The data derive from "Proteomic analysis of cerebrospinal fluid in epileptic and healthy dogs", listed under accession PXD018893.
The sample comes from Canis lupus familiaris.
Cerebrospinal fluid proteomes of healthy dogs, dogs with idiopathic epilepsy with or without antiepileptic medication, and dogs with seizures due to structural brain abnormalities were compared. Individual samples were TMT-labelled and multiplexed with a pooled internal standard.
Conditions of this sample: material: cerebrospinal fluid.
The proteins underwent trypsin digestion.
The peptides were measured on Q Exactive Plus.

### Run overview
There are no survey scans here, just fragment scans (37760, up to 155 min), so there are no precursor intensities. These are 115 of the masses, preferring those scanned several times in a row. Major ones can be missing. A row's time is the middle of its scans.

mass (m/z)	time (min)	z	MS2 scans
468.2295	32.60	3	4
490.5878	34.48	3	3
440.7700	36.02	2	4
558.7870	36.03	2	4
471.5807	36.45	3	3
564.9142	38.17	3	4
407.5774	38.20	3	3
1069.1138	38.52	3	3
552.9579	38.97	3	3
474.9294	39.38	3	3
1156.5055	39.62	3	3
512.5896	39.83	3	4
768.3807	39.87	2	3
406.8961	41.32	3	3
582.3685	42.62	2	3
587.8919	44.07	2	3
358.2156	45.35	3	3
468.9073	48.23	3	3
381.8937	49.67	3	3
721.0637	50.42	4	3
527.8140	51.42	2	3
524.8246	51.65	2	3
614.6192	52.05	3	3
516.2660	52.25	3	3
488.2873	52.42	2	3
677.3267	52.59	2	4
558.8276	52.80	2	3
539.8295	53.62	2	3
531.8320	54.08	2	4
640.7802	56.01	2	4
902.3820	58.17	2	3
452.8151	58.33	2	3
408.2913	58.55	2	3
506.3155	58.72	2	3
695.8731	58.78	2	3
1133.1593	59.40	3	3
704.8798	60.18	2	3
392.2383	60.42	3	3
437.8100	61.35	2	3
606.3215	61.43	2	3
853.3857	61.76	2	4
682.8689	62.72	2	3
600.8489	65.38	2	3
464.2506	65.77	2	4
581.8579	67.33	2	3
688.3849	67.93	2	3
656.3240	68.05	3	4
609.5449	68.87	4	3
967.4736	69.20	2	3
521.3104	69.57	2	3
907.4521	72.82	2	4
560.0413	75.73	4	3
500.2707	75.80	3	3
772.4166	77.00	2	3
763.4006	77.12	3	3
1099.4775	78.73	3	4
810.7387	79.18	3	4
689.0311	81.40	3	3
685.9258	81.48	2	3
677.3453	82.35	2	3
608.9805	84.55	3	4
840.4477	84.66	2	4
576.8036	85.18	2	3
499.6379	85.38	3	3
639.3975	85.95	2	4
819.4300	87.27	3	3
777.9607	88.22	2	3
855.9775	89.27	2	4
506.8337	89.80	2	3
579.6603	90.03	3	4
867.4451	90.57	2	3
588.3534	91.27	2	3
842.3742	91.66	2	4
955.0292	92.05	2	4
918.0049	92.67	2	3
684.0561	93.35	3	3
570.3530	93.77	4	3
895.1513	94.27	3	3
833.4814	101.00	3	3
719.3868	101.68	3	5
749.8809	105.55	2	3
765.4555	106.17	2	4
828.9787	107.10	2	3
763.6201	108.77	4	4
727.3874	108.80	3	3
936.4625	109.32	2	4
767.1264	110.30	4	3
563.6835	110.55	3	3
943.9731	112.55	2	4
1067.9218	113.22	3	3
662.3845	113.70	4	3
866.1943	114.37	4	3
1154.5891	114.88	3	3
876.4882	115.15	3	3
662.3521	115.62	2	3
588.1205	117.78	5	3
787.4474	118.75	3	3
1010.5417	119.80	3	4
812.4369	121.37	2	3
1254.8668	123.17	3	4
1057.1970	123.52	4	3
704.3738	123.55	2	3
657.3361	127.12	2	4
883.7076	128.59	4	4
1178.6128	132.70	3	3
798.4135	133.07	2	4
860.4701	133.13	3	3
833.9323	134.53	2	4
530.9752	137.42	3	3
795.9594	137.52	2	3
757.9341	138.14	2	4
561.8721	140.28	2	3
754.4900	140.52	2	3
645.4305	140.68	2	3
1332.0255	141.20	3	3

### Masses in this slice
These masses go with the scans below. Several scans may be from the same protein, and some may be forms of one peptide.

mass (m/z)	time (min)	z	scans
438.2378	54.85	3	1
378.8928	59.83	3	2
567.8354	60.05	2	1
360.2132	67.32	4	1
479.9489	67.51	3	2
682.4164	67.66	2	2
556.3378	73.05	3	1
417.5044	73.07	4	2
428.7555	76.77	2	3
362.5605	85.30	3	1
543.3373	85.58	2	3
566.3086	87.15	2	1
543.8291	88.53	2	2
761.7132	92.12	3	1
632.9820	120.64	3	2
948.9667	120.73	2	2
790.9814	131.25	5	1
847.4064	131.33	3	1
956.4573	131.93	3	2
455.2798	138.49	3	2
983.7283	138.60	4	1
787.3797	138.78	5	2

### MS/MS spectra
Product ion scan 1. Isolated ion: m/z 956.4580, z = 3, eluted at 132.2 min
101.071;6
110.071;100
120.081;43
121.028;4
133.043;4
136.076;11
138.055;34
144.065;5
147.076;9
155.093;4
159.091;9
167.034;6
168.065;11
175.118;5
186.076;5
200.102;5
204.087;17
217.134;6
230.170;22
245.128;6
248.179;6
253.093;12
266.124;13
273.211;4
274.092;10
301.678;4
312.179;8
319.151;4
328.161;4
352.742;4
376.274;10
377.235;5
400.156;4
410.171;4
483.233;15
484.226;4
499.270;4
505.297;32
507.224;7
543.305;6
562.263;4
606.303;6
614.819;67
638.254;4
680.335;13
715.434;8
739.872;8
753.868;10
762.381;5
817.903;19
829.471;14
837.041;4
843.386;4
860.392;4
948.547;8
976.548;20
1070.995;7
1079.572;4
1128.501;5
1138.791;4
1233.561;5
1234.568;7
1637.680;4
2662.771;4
Sequence: (+229.16)-FQPLNFHDMFQPFFDMIHQAQ
How sure: near certain, 99%
From: Clusterin (CLU, P25473)
Peak labels: 101.071 [imm. Q], 110.071 [imm. H], 120.081 [imm. F], 147.076 [y1+], 200.102 [y2-H2O+], 217.134 [internal-PF-CO], 230.170 [intact tag], 245.128 [internal-PF], 253.093 [internal-HD], 266.124 [internal-HQ], 328.161 [y3-H2O+], 377.235 [b1+], 410.171 [internal-FFD], 483.233 [y4+], 505.297 [b2+], 507.224 [internal-PFFD], 606.303 [b8-NH3++], 614.819 [b8++], 680.335 [b9++], 715.434 [b4+], 753.868 [b10++], 817.903 [b11++], 829.471 [b5+], 948.547 [a6+], 976.548 [b6+], 1070.995 [b15++], 1233.561 [y10+]

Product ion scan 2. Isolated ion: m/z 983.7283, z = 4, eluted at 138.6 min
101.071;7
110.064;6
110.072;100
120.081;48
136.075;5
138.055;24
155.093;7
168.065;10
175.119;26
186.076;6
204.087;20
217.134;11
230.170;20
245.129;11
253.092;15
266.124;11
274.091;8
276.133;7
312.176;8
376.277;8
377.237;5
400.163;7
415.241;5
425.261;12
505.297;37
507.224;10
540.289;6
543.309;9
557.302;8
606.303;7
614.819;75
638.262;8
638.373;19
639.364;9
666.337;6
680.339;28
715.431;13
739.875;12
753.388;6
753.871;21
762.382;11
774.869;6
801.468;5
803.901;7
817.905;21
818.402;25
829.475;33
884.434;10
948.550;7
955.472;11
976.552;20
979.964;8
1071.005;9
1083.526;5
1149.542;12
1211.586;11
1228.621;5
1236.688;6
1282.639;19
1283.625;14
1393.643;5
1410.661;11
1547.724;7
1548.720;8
Compared with scan 1, this peptide measures about 1064.53 Da heavier. Shared peaks include scan 1's b4+, b5+, b6+, b8++, b9++, b10++, b11++ and b15++. Moved by the same mass: scan 1's y1+ to 1211.586 (y10+ here).
Sequence: (+229.16)-FQPLNFHDMFQPFFDMIHQAQQAMDVNLHR
How sure: near certain, 99%
From: Clusterin (CLU, P25473)
Peak labels: 101.071 [imm. Q], 110.072 [imm. H], 120.081 [imm. F], 175.119 [y1+], 217.134 [internal-PF-CO], 230.170 [intact tag], 245.129 [internal-PF], 253.092 [internal-HD], 266.124 [internal-HQ], 276.133 [internal-FQ], 312.176 [y2+], 377.237 [b1+], 400.163 [internal-FHD], 425.261 [y3+], 505.297 [b2+], 507.224 [internal-PFFD], 557.302 [b7++], 606.303 [y10++], 614.819 [b8++], 638.262 [internal-PFFDM], 638.373 [y5+], 680.339 [b9++], 715.431 [b4+], 753.388 [y6+], 753.871 [b10++], 817.905 [b11++], 818.402 [b11++ isotope], 829.475 [b5+], 884.434 [y7+], 948.550 [a6+], 955.472 [y8+], 976.552 [b6+], 1071.005 [b15++], 1083.526 [y9+], 1149.542 [y19++], 1211.586 [y10+], 1228.621 [b8+], 1282.639 [y11+], 1393.643 [y12-NH3+], 1547.724 [y13+], 1548.720 [y13+ isotope]

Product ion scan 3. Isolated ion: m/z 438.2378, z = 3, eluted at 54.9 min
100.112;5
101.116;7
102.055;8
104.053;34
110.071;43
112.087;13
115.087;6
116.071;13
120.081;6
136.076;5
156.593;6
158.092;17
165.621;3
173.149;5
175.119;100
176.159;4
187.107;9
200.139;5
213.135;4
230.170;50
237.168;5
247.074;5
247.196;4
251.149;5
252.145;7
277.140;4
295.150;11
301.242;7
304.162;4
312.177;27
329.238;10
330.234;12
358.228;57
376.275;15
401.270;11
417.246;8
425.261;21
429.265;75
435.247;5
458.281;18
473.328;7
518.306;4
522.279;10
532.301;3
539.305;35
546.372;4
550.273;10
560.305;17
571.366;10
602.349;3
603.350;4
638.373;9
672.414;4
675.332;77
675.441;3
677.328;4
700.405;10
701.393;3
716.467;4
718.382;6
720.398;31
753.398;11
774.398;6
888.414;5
Against scan 2, this peptide measures about 2619.19 Da lighter. The peaks in common include scan 2's y1+, y2+, y3+, y5+ and y6+.
Sequence: (+229.16)-QAMDVNLHR
How sure: near certain, 99%
From: Clusterin (CLU, P25473)
Peak labels: 104.053 [imm. M], 110.071 [imm. H], 112.087 [imm. R-NH3], 156.593 [y2++], 158.092 [y1-NH3+], 175.119 [y1+], 213.135 [y3++], 230.170 [intact tag], 247.074 [internal-MD], 251.149 [internal-LH], 295.150 [y2-NH3+], 312.177 [y2+], 330.234 [a1+], 358.228 [b1+], 401.270 [a2+], 425.261 [y3+], 429.265 [b2+], 522.279 [y4-NH3+], 539.305 [y4+], 560.305 [b3+], 638.373 [y5+], 675.332 [b4+], 753.398 [y6+], 774.398 [b5+]

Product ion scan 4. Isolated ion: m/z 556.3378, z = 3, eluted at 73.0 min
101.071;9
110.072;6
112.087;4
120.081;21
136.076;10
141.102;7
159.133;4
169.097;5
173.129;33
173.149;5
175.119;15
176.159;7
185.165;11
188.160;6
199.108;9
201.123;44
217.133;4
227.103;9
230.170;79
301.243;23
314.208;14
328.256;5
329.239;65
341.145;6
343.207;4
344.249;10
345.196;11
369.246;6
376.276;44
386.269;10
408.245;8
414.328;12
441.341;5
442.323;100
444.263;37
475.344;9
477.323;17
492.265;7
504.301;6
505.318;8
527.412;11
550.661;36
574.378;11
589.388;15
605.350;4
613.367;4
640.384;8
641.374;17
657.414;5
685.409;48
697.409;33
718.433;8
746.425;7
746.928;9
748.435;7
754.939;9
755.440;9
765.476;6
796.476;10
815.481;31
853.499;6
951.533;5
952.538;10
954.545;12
Sequence: (+229.16)-RPFFNPK(+229.16)FR
How sure: likely, 75%
From: Clusterin (CLU, P25473), if the peptide is right
Peak labels: 112.087 [imm. R-NH3], 120.081 [imm. F], 175.119 [y1+], 230.170 [intact tag], 386.269 [b1+], 550.661 [prec-NH3+++], 613.367 [b3-NH3+], 641.374 [y8++]
Further peaks fit a co-eluting peptide: (+229.16)-VDIQPAPENVK(+229.16)/3 at m/z 556.66, with 376.276 [y1+], 444.263 [b2+], 475.344 [y2+], 589.388 [y3+], 685.409 [b4+], 718.433 [y4+], 815.481 [y5+], 853.499 [b6+]

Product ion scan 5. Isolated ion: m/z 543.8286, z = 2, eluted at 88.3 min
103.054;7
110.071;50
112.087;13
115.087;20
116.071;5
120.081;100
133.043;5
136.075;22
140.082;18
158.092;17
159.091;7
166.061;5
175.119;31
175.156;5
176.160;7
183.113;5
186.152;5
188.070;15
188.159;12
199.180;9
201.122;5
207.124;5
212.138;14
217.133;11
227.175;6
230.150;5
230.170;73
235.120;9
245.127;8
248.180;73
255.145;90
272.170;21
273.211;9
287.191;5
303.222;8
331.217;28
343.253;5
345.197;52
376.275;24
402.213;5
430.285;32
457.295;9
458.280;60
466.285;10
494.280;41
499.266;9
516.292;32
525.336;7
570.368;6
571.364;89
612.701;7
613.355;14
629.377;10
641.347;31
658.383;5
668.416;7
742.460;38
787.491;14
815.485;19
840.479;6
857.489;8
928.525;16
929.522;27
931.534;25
Sequence: (+229.16)-N(+0.98)IIPFPR
How sure: near certain, 99%
From: Clusterin (CLU, P25473)
Peak labels: 112.087 [imm. R-NH3], 120.081 [imm. F], 158.092 [y1-NH3+], 175.119 [y1+], 199.180 [internal-II-CO], 217.133 [internal-PF-CO], 227.175 [internal-II], 230.170 [intact tag], 245.127 [internal-PF], 255.145 [y2-NH3+], 272.170 [y2+], 345.197 [b1+], 402.213 [y3-NH3+], 430.285 [a2+], 458.280 [b2+], 499.266 [y4-NH3+], 516.292 [y4+], 571.364 [b3+], 629.377 [y5+], 668.416 [b4+], 742.460 [y6+], 787.491 [a5+], 815.485 [b5+]

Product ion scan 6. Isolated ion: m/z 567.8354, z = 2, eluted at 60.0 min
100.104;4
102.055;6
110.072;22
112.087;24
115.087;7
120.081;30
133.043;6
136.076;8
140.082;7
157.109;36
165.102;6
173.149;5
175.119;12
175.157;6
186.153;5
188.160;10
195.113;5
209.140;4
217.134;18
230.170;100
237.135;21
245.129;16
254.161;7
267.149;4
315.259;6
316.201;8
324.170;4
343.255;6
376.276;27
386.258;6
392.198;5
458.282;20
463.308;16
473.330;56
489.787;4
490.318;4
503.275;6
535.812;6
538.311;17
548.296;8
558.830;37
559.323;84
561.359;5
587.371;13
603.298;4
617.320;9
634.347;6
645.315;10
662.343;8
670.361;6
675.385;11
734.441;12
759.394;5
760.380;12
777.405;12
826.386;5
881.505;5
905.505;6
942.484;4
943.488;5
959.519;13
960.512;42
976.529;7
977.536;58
Sequence: RPFFNPK(+229.16)
How sure: near certain, 99%
From: Clusterin (CLU, P25473)
Peak labels: 112.087 [imm. R-NH3], 120.081 [imm. F], 230.170 [intact tag], 237.135 [b2-NH3+], 254.161 [b2+], 376.276 [y1+], 392.198 [internal-PFF], 473.330 [y2+], 489.787 [y6++], 548.296 [b4+], 558.830 [prec-H2O++], 559.323 [prec-NH3++], 587.371 [y3+], 603.298 [internal-PFFNP], 634.347 [a5+], 645.315 [b5-NH3+], 662.343 [b5+], 734.441 [y4+], 759.394 [b6+], 881.505 [y5+]

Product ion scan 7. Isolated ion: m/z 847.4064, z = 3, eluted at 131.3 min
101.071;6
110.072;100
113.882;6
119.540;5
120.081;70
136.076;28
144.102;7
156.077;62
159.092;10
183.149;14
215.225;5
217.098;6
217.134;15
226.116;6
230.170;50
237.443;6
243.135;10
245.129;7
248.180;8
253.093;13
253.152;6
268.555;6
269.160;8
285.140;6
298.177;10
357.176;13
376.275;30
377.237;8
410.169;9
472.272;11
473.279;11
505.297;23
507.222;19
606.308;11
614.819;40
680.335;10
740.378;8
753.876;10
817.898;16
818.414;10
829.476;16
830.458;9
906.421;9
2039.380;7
Relative to scan 1, this peptide measures about 327.15 Da lighter. The peaks in common include scan 1's b1+, b2+, b5+, b8++, b9++, b10++ and b11++. Shifted by that mass: that scan's y4+ to 156.077 (y1+ here), y10+ to 906.421 (y7+ here).
Sequence: (+229.16)-FQPLNFHDMFQPFFDMIH
How sure: near certain, 99%
From: Clusterin (CLU, P25473)
Peak labels: 101.071 [imm. Q], 110.072 [imm. H], 120.081 [imm. F], 156.077 [y1+], 217.134 [internal-PF-CO], 226.116 [internal-QP], 230.170 [intact tag], 245.129 [internal-PF], 253.093 [internal-HD], 269.160 [y2+], 377.237 [b1+], 410.169 [internal-FFD], 505.297 [b2+], 507.222 [internal-PFFD], 606.308 [b8-NH3++], 614.819 [b8++], 680.335 [b9++], 753.876 [b10++], 817.898 [b11++], 829.476 [b5+], 906.421 [y7+]

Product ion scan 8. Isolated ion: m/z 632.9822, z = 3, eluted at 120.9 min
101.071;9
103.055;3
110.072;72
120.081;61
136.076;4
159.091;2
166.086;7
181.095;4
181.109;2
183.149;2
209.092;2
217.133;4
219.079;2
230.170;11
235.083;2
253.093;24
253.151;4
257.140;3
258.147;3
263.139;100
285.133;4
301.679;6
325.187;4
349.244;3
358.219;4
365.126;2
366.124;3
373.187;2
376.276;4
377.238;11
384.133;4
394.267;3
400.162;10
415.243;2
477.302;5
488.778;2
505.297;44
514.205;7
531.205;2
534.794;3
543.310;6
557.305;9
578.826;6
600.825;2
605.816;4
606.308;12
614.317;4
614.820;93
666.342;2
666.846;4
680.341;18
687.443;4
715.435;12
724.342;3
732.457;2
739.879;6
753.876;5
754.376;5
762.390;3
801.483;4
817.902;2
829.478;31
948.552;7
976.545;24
Compared with scan 7, the neutral mass is about 643.27 Da lighter. The peaks in common include scan 7's b1+, b2+, b5+, b8++, b9++, b10++ and b11++.
Sequence: (+229.16)-FQPLNFHDMFQPF
How sure: near certain, 99%
From: Clusterin (CLU, P25473)
Peak labels: 101.071 [imm. Q], 110.072 [imm. H], 120.081 [imm. F], 166.086 [y1+], 230.170 [intact tag], 253.093 [internal-HD], 257.140 [internal-FH-CO], 263.139 [y2+], 285.133 [internal-FH], 325.187 [internal-PLN], 349.244 [a1+], 373.187 [y3-H2O+], 377.238 [b1+], 384.133 [internal-HDM], 400.162 [internal-FHD], 477.302 [a2+], 505.297 [b2+], 514.205 [internal-NFHD], 531.205 [internal-FHDM], 557.305 [b7++], 605.816 [b8-H2O++], 606.308 [b8-NH3++], 614.820 [b8++], 680.341 [b9++], 687.443 [a4+], 715.435 [b4+], 724.342 [internal-PLNFHD], 753.876 [b10++], 754.376 [b10++ isotope], 801.483 [a5+], 817.902 [b11++], 829.478 [b5+], 948.552 [a6+], 976.545 [b6+]

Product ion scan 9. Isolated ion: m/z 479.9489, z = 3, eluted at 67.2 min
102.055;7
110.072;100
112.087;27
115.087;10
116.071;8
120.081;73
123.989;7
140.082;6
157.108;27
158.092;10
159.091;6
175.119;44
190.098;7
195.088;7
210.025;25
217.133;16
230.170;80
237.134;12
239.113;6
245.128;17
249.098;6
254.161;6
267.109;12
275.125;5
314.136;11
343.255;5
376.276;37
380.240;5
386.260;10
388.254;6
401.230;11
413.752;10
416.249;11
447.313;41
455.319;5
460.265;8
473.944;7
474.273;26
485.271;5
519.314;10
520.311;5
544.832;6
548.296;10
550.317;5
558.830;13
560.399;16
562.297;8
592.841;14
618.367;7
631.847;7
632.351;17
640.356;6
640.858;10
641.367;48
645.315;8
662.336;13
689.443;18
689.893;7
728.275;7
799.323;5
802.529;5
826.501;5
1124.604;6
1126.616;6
Compared with scan 6, the neutral mass is about 303.17 Da heavier. Shared peaks include that scan's b2+, b4+ and b5+. Moved by the same mass, divided by the ion's charge: scan 6's y6++ to 641.367 (y8++ here).
Sequence: RPFFNPK(+229.16)FR
How sure: near certain, 99%
From: Clusterin (CLU, P25473)
Peak labels: 112.087 [imm. R-NH3], 120.081 [imm. F], 157.108 [y1-H2O+], 158.092 [y1-NH3+], 175.119 [y1+], 230.170 [intact tag], 237.134 [b2-NH3+], 254.161 [b2+], 380.240 [y4-NH3++], 401.230 [b3+], 473.944 [prec-H2O+++], 474.273 [prec-NH3+++], 548.296 [b4+], 550.317 [b7-NH3++], 558.830 [b7++], 592.841 [y7++], 641.367 [y8++], 645.315 [b5-NH3+], 662.336 [b5+]

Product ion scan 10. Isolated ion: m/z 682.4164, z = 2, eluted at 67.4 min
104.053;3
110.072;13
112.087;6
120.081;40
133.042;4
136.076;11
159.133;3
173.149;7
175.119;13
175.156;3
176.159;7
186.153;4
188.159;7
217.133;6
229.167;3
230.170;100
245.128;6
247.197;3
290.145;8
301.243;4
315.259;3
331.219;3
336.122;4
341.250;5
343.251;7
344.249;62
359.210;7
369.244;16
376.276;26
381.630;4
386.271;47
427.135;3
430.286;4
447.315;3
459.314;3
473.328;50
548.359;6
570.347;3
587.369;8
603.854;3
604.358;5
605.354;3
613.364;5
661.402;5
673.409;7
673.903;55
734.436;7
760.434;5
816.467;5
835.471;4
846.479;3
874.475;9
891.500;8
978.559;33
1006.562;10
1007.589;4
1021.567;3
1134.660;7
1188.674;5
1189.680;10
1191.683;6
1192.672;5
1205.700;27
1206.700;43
Against scan 6, this peptide measures about 229.16 Da heavier. Shared peaks include that scan's y1+, y2+, y3+ and y4+. Shifted by that mass: that scan's b5+ to 891.500.
Sequence: (+229.16)-RPFFNPK(+229.16)
How sure: near certain, 99%
From: Clusterin (CLU, P25473)
Peak labels: 112.087 [imm. R-NH3], 120.081 [imm. F], 230.170 [intact tag], 359.210 [y4-NH3++], 376.276 [y1+], 386.271 [b1+], 473.328 [y2+], 570.347 [y3-NH3+], 587.369 [y3+], 613.364 [b3-NH3+], 673.409 [prec-H2O++], 673.903 [prec-NH3++], 734.436 [y4+], 760.434 [b4-NH3+], 874.475 [b5-NH3+], 891.500 [b5+], 978.559 [y6+]

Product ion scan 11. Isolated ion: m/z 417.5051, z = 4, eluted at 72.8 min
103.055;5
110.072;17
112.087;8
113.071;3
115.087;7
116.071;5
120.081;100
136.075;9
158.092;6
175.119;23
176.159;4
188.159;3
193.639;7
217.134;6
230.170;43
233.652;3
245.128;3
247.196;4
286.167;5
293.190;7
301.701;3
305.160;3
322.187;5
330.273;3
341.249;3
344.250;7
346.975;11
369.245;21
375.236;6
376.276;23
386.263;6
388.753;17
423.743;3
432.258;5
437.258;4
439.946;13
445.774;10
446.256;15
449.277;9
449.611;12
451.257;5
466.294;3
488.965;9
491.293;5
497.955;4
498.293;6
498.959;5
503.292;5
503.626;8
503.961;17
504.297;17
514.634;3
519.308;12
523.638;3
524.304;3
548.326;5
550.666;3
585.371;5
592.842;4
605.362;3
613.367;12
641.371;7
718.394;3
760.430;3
Relative to scan 9, the neutral mass is about 229.17 Da heavier. Shared peaks include scan 9's y1+, y7++ and y8++.
Sequence: (+229.16)-RPFFNPK(+229.16)FR
How sure: near certain, 99%
From: Clusterin (CLU, P25473)
Peak labels: 112.087 [imm. R-NH3], 120.081 [imm. F], 158.092 [y1-NH3+], 175.119 [y1+], 193.639 [b1++], 217.134 [internal-PF-CO], 230.170 [intact tag], 233.652 [b2-NH3++], 245.128 [internal-PF], 305.160 [y2-NH3+], 322.187 [y2+], 388.753 [y4++], 445.774 [y5++], 446.256 [b5++], 449.277 [b7+++], 449.611 [b7+++ isotope], 466.294 [b2-NH3+], 519.308 [y6++], 592.842 [y7++], 613.367 [b3-NH3+], 641.371 [y8++], 760.430 [b4-NH3+]

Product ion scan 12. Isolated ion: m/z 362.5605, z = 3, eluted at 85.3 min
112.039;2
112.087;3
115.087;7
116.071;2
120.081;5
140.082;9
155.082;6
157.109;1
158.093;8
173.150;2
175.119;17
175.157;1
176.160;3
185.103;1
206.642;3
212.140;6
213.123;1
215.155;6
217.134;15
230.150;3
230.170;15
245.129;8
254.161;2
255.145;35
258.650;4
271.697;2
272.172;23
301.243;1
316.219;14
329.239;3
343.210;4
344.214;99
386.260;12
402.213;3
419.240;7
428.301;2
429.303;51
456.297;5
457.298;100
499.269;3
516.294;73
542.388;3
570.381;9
Relative to scan 5, the neutral mass is about 0.98 Da lighter. Recurring here: scan 5's y1+, y2+ and y4+. Moved by the same mass: that scan's b1+ to 344.214, b2+ to 457.298, b3+ to 570.381.
Sequence: (+229.16)-NIIPFPR
How sure: near certain, 99%
From: Clusterin (CLU, P25473)
Peak labels: 112.087 [imm. R-NH3], 120.081 [imm. F], 157.109 [y1-H2O+], 158.093 [y1-NH3+], 175.119 [y1+], 217.134 [internal-PF-CO], 230.170 [intact tag], 245.129 [internal-PF], 254.161 [y2-H2O+], 255.145 [y2-NH3+], 258.650 [y4++], 272.172 [y2+], 316.219 [a1+], 344.214 [b1+], 402.213 [y3-NH3+], 419.240 [y3+], 429.303 [a2+], 457.298 [b2+], 499.269 [y4-NH3+], 516.294 [y4+], 542.388 [a3+], 570.381 [b3+]

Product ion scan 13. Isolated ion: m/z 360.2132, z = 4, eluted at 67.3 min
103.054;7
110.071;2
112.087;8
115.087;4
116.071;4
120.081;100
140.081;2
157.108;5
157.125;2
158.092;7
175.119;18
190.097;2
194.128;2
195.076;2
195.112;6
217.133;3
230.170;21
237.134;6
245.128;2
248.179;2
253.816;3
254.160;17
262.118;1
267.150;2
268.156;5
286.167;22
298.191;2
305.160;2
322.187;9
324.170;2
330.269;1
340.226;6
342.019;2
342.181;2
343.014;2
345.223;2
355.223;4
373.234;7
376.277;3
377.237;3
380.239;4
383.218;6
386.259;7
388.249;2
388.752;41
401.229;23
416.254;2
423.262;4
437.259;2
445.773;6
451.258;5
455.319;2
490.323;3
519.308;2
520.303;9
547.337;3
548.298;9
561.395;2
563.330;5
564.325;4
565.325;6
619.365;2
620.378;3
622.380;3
Same neutral mass as scan 9, in a different charge state and at about the same time. Shared peaks include that scan's b2+, b3+, b4+ and y1+.
Sequence: RPFFNPK(+229.16)FR
How sure: near certain, 99%
From: Clusterin (CLU, P25473)
Peak labels: 112.087 [imm. R-NH3], 120.081 [imm. F], 157.108 [y1-H2O+], 158.092 [y1-NH3+], 175.119 [y1+], 217.133 [internal-PF-CO], 230.170 [intact tag], 237.134 [b2-NH3+], 245.128 [internal-PF], 254.160 [b2+], 262.118 [internal-FN], 305.160 [y2-NH3+], 322.187 [y2+], 340.226 [y3++], 373.234 [a3+], 380.239 [y4-NH3++], 383.218 [b3-H2O+], 388.752 [y4++], 401.229 [b3+], 437.259 [y5-NH3++], 445.773 [y5++], 455.319 [internal-PK(+229.16)], 519.308 [y6++], 520.303 [a4+], 548.298 [b4+]

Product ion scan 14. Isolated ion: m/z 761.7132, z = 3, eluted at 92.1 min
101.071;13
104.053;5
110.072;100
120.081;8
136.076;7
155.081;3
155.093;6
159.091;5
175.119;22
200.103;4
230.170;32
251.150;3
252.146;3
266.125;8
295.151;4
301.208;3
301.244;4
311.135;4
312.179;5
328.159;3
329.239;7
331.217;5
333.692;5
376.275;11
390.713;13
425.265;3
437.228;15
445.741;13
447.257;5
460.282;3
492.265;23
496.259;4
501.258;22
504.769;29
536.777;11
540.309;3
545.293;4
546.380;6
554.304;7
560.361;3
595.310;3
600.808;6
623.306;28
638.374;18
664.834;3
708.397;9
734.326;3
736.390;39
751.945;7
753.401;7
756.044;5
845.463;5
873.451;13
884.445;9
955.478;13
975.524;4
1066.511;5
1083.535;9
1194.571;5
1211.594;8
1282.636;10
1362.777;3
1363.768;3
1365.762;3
Against scan 3, this peptide measures about 970.43 Da heavier. Recurring here: scan 3's y1+, y2+, y3+, y5+ and y6+.
Sequence: (+229.16)-FDMIHQAQQAMDVNLHR
How sure: near certain, 99%
From: Clusterin (CLU, P25473)
Peak labels: 101.071 [imm. Q], 104.053 [imm. M], 110.072 [imm. H], 120.081 [imm. F], 175.119 [y1+], 200.103 [internal-QA], 230.170 [intact tag], 251.150 [internal-IH], 266.125 [internal-HQ], 295.151 [y2-NH3+], 312.179 [y2+], 328.159 [internal-QAQ], 425.265 [y3+], 437.228 [b5++], 492.265 [b2+], 501.258 [b6++], 536.777 [b7++], 595.310 [a3+], 600.808 [b8++], 623.306 [b3+], 638.374 [y5+], 664.834 [b9++], 708.397 [a4+], 736.390 [b4+], 753.401 [y6+], 756.044 [prec-NH3+++], 873.451 [b5+], 884.445 [y7+], 955.478 [y8+], 1066.511 [y9-NH3+], 1083.535 [y9+], 1194.571 [y10-NH3+], 1211.594 [y10+], 1282.636 [y11+]

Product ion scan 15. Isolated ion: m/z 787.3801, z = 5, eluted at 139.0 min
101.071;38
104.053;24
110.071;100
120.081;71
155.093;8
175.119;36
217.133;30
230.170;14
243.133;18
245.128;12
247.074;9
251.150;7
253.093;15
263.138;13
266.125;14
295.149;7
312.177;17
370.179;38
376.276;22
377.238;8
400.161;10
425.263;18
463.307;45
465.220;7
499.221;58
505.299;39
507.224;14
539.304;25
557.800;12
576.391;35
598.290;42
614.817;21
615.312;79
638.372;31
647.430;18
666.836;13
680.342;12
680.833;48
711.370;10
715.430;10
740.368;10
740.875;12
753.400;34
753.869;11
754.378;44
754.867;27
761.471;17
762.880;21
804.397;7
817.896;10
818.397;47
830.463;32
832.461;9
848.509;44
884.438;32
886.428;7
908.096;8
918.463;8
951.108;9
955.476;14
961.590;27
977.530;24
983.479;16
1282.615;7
Relative to scan 2, the neutral mass is about 0.98 Da heavier. The peaks in common include that scan's y1+, y2+, y3+, y5+, y6+, y7+, y8+ and y11+. Moved by the same mass, divided by the ion's charge: that scan's b5+ to 830.463, b6+ to 977.530, b7++ to 557.800, b8++ to 615.312, b9++ to 680.833.
Sequence: (+229.16)-FQPLN(+0.98)FHDMFQPFFDMIHQAQQAMDVNLHR
How sure: near certain, 99%
From: Clusterin (CLU, P25473)
Peak labels: 101.071 [imm. Q], 104.053 [imm. M], 110.071 [imm. H], 120.081 [imm. F], 175.119 [y1+], 217.133 [internal-PF-CO], 230.170 [intact tag], 245.128 [internal-PF], 247.074 [internal-DM], 251.150 [internal-IH], 253.093 [internal-HD], 266.125 [internal-HQ], 295.149 [y2-NH3+], 312.177 [y2+], 377.238 [b1+], 400.161 [internal-N(+0.98)FH], 425.263 [y3+], 465.220 [internal-HQAQ], 505.299 [b2+], 507.224 [internal-PFFD], 539.304 [y4+], 557.800 [b7++], 615.312 [b8++], 638.372 [y5+], 680.833 [b9++], 715.430 [b4+], 753.400 [y6+], 754.378 [b10++], 818.397 [b11++], 830.463 [b5+], 884.438 [y7+], 908.096 [b20+++], 955.476 [y8+], 977.530 [b6+], 1282.615 [y11+]

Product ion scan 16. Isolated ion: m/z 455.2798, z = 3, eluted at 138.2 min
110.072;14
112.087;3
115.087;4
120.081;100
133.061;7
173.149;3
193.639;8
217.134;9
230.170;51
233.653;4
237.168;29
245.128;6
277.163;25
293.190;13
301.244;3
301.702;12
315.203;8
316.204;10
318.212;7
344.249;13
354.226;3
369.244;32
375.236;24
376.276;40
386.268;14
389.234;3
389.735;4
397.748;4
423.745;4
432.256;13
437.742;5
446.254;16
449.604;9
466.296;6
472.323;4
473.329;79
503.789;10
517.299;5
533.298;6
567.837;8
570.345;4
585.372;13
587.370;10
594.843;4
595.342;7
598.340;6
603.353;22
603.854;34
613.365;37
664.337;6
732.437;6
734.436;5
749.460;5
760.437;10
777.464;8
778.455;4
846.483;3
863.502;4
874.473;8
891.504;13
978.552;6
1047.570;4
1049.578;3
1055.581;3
Same neutral mass as scan 10, at another charge, but 71 min later. Recurring here: scan 10's b1+, b5+, y1+, y2+, y3+, y4+ and y6+.
Sequence: (+229.16)-RPFFNPK(+229.16)
How sure: near certain, 99%
From: Clusterin (CLU, P25473)
Peak labels: 112.087 [imm. R-NH3], 120.081 [imm. F], 193.639 [b1++], 217.134 [internal-PF-CO], 230.170 [intact tag], 233.653 [b2-NH3++], 237.168 [y2++], 245.128 [internal-PF], 376.276 [y1+], 386.268 [b1+], 389.234 [b4++], 437.742 [b5-NH3++], 446.254 [b5++], 449.604 [prec-NH3+++], 466.296 [b2-NH3+], 473.329 [y2+], 570.345 [y3-NH3+], 587.370 [y3+], 613.365 [b3-NH3+], 734.436 [y4+], 760.437 [b4-NH3+], 777.464 [b4+], 874.473 [b5-NH3+], 891.504 [b5+], 978.552 [y6+]

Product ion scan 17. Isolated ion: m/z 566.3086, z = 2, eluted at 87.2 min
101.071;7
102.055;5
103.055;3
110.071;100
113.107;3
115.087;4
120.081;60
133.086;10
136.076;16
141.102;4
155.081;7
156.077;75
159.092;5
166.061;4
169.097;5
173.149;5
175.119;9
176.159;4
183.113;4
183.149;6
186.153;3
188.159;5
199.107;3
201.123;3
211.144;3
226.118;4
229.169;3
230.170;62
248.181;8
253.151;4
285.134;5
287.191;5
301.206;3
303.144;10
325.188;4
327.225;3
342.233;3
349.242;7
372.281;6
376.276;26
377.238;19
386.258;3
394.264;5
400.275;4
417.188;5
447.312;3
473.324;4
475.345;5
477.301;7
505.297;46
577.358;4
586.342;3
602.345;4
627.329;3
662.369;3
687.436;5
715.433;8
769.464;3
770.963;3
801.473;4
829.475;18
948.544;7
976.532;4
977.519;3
Against scan 8, this peptide measures about 765.32 Da lighter. Recurring here: scan 8's b1+, b2+, b4+ and b5+.
Sequence: (+229.16)-FQPLNFH
How sure: near certain, 99%
From: Clusterin (CLU, P25473)
Peak labels: 101.071 [imm. Q], 110.071 [imm. H], 120.081 [imm. F], 156.077 [y1+], 183.149 [internal-PL-CO], 211.144 [internal-PL], 226.118 [internal-QP], 230.170 [intact tag], 285.134 [y2-H2O+], 303.144 [y2+], 325.188 [internal-PLN], 349.242 [a1+], 377.238 [b1+], 417.188 [y3+], 477.301 [a2+], 505.297 [b2+], 602.345 [b3+], 627.329 [y5+], 687.436 [a4+], 715.433 [b4+], 829.475 [b5+]

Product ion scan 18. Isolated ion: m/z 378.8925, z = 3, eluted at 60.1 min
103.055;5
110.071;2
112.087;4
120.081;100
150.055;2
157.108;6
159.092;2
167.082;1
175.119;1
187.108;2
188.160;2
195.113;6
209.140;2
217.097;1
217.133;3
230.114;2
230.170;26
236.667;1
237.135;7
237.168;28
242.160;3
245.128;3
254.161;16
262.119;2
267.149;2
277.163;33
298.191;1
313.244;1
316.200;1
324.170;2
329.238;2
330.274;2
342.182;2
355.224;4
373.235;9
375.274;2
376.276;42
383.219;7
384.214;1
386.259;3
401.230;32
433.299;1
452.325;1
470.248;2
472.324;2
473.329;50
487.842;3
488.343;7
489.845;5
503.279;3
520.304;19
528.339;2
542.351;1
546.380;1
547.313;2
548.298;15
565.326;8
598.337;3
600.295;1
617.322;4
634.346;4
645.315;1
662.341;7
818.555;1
The same neutral mass as scan 6, in a different charge state and at about the same time. Shared peaks include that scan's b2+, b4+, b5+, y1+ and y2+.
Sequence: RPFFNPK(+229.16)
How sure: very likely, 95%
From: Clusterin (CLU, P25473)
Peak labels: 112.087 [imm. R-NH3], 120.081 [imm. F], 217.133 [internal-PF-CO], 230.170 [intact tag], 237.135 [b2-NH3+], 237.168 [y2++], 245.128 [internal-PF], 254.161 [b2+], 262.119 [internal-FN], 373.235 [a3+], 376.276 [y1+], 383.219 [b3-H2O+], 401.230 [b3+], 473.329 [y2+], 520.304 [a4+], 548.298 [b4+], 634.346 [a5+], 645.315 [b5-NH3+], 662.341 [b5+]

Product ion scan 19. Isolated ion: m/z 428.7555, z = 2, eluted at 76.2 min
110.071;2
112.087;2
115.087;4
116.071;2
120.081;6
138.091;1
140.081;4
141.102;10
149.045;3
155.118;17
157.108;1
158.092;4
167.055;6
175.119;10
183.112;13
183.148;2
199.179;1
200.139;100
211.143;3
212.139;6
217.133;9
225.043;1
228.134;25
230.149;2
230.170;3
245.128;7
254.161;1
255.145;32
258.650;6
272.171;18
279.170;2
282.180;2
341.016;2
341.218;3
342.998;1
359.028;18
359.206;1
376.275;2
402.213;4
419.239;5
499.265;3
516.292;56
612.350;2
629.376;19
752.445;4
Against scan 12, this peptide measures about 229.16 Da lighter. The peaks in common include scan 12's y1+, y2+, y3+, y4+ and y4++. Moved by the same mass: scan 12's b2+ to 228.134, b3+ to 341.218.
Sequence: NIIPFPR
How sure: near certain, 98%
From: Clusterin (CLU, P25473)
Peak labels: 112.087 [imm. R-NH3], 120.081 [imm. F], 157.108 [y1-H2O+], 158.092 [y1-NH3+], 175.119 [y1+], 183.148 [internal-IP-CO], 200.139 [a2+], 211.143 [internal-IP], 217.133 [internal-PF-CO], 228.134 [b2+], 245.128 [internal-PF], 254.161 [y2-H2O+], 255.145 [y2-NH3+], 258.650 [y4++], 272.171 [y2+], 341.218 [b3+], 402.213 [y3-NH3+], 419.239 [y3+], 499.265 [y4-NH3+], 516.292 [y4+], 612.350 [y5-NH3+], 629.376 [y5+]

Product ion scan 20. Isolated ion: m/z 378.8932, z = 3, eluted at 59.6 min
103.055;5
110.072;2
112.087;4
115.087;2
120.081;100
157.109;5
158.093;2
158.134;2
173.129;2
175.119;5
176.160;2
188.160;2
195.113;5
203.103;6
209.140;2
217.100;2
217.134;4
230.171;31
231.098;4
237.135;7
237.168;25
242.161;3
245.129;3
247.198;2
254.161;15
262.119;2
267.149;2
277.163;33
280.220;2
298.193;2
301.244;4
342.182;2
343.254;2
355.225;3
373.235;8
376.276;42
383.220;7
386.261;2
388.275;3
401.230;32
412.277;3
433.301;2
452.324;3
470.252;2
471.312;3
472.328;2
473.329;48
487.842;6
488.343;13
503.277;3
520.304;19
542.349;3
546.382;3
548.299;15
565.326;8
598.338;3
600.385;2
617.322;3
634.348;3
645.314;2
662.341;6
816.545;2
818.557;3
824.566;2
Same neutral mass as scan 6, in a different charge state and at about the same time. The peaks in common include that scan's b2+, b4+, b5+, y1+ and y2+.
Sequence: RPFFNPK(+229.16)
How sure: near certain, 98%
From: Clusterin (CLU, P25473)
Peak labels: 112.087 [imm. R-NH3], 120.081 [imm. F], 217.134 [internal-PF-CO], 230.171 [intact tag], 237.135 [b2-NH3+], 237.168 [y2++], 245.129 [internal-PF], 254.161 [b2+], 262.119 [internal-FN], 373.235 [a3+], 376.276 [y1+], 383.220 [b3-H2O+], 401.230 [b3+], 473.329 [y2+], 520.304 [a4+], 548.299 [b4+], 634.348 [a5+], 645.314 [b5-NH3+], 662.341 [b5+]

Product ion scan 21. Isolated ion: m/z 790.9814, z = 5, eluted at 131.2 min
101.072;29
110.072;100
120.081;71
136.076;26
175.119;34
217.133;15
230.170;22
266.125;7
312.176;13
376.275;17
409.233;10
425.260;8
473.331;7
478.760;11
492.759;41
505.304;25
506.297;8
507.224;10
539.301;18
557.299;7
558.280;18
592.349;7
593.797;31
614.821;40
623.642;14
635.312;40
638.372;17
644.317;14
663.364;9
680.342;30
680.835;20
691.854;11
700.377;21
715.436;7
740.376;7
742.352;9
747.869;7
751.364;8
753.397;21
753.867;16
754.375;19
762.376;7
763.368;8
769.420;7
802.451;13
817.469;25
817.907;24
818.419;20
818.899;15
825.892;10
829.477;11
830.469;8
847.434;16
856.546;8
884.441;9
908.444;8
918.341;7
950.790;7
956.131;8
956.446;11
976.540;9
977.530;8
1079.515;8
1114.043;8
Sequence: (+229.16)-FQPLNFHDMFQPFFDM(+15.99)IHQAQQAMDVNLHR as its M+3 isotope
How sure: toss-up, 55%
Alternative assignments: (+229.16)-FQPLNFHDMFQP(+15.99)FFDMIHQAQQAMDVNLHR as its M+3 isotope, long shot, 15%; (+229.16)-FQPLNFHDMFQPFFDMIH(+15.99)QAQQAMDVNLHR as its M+3 isotope, long shot, 10%
From: Clusterin (CLU, P25473), if the peptide is right
Peak labels under the best match: 101.072 [imm. Q], 110.072 [imm. H], 120.081 [imm. F], 175.119 [y1+], 230.170 [intact tag], 266.125 [internal-HQ], 312.176 [y2+], 425.260 [y3+], 505.304 [b2+], 507.224 [internal-PFFD], 539.301 [y4+], 557.299 [b7++], 614.821 [b8++], 638.372 [y5+], 680.342 [b9++], 715.436 [b4+], 753.397 [y6+], 753.867 [b10++], 754.375 [b10++ isotope], 817.907 [b11++], 829.477 [b5+], 884.441 [y7+], 976.540 [b6+]

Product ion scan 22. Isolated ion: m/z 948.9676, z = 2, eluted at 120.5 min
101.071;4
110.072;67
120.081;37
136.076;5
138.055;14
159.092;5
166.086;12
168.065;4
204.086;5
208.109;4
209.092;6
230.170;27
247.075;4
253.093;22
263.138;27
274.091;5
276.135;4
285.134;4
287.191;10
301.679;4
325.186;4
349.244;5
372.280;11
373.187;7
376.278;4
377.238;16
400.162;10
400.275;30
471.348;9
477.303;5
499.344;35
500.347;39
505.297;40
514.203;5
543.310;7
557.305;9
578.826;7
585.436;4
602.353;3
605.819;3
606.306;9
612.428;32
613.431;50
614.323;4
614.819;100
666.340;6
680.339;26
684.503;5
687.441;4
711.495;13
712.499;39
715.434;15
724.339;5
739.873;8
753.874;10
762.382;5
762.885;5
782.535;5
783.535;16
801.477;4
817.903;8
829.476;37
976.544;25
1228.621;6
The same neutral mass as scan 8, at another charge and at about the same time. Shared peaks include scan 8's b6+, b7++, b8++, b9++, b10++, b11++, y1+ and y2+.
Sequence: (+229.16)-FQPLNFHDMFQPF
How sure: near certain, 99%
From: Clusterin (CLU, P25473)
Peak labels: 101.071 [imm. Q], 110.072 [imm. H], 120.081 [imm. F], 166.086 [y1+], 230.170 [intact tag], 247.075 [internal-DM], 253.093 [internal-HD], 263.138 [y2+], 276.135 [internal-FQ], 285.134 [internal-FH], 325.186 [internal-PLN], 349.244 [a1+], 373.187 [y3-H2O+], 377.238 [b1+], 400.162 [internal-FHD], 477.303 [a2+], 505.297 [b2+], 514.203 [internal-NFHD], 557.305 [b7++], 602.353 [b3+], 605.819 [b8-H2O++], 606.306 [b8-NH3++], 614.819 [b8++], 680.339 [b9++], 687.441 [a4+], 715.434 [b4+], 724.339 [internal-PLNFHD], 753.874 [b10++], 801.477 [a5+], 817.903 [b11++], 829.476 [b5+], 976.544 [b6+], 1228.621 [b8+]

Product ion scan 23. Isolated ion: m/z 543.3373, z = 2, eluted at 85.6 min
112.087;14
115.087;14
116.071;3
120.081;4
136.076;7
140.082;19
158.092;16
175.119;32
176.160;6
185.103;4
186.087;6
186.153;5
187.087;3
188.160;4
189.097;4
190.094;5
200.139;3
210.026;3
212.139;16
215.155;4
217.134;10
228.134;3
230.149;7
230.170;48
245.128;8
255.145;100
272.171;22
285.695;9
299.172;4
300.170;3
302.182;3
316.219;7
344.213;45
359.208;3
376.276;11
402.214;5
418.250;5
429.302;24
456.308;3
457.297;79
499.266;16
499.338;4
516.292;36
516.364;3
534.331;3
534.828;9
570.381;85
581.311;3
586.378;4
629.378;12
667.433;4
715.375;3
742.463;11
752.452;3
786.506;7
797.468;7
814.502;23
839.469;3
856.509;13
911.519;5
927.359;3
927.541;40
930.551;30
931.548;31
The same neutral mass as scan 12, at another charge and at about the same time. The peaks in common include that scan's b1+, b2+, b3+, y1+, y2+ and y4+.
Sequence: (+229.16)-NIIPFPR
How sure: near certain, 99%
From: Clusterin (CLU, P25473)
Peak labels: 112.087 [imm. R-NH3], 120.081 [imm. F], 158.092 [y1-NH3+], 175.119 [y1+], 217.134 [internal-PF-CO], 230.170 [intact tag], 245.128 [internal-PF], 255.145 [y2-NH3+], 272.171 [y2+], 316.219 [a1+], 344.213 [b1+], 402.214 [y3-NH3+], 429.302 [a2+], 457.297 [b2+], 499.266 [y4-NH3+], 516.292 [y4+], 534.331 [prec-H2O++], 534.828 [prec-NH3++], 570.381 [b3+], 629.378 [y5+], 667.433 [b4+], 742.463 [y6+], 786.506 [a5+], 797.468 [b5-NH3+], 814.502 [b5+]

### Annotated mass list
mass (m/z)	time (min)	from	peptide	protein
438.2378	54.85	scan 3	(+229.16)-QAMDVNLHR	CLU
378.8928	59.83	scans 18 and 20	RPFFNPK(+229.16)	CLU
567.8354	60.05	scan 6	RPFFNPK(+229.16)	CLU
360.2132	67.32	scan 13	RPFFNPK(+229.16)FR	CLU
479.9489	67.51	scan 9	RPFFNPK(+229.16)FR	CLU
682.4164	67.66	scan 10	(+229.16)-RPFFNPK(+229.16)	CLU
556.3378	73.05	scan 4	(+229.16)-RPFFNPK(+229.16)FR (uncertain)	CLU, if the peptide is right
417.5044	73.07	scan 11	(+229.16)-RPFFNPK(+229.16)FR	CLU
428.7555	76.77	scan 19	NIIPFPR	CLU
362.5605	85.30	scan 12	(+229.16)-NIIPFPR	CLU
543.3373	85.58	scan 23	(+229.16)-NIIPFPR	CLU
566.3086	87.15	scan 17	(+229.16)-FQPLNFH	CLU
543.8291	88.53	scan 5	(+229.16)-N(+0.98)IIPFPR	CLU
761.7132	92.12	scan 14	(+229.16)-FDMIHQAQQAMDVNLHR	CLU
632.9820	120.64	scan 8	(+229.16)-FQPLNFHDMFQPF	CLU
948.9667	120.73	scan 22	(+229.16)-FQPLNFHDMFQPF	CLU
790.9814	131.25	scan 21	(+229.16)-FQPLNFHDMFQPFFDM(+15.99)IHQAQQAMDVNLHR as its M+3 isotope (uncertain)	CLU, if the peptide is right
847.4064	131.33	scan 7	(+229.16)-FQPLNFHDMFQPFFDMIH	CLU
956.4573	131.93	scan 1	(+229.16)-FQPLNFHDMFQPFFDMIHQAQ	CLU
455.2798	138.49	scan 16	(+229.16)-RPFFNPK(+229.16)	CLU
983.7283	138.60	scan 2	(+229.16)-FQPLNFHDMFQPFFDMIHQAQQAMDVNLHR	CLU
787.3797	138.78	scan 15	(+229.16)-FQPLN(+0.98)FHDMFQPFFDMIHQAQQAMDVNLHR	CLU

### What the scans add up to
- Scans 1, 2, 3, 5, 6, 7, 8, 9, 10, 11, 12, 13, 14, 15, 16, 17, 18, 19, 20, 22 and 23: 10 peptides of Clusterin (CLU, P25473). These scans cover residues 215-223 and 227-263 of its 445 residues. Scans 4 and 21 may belong here too.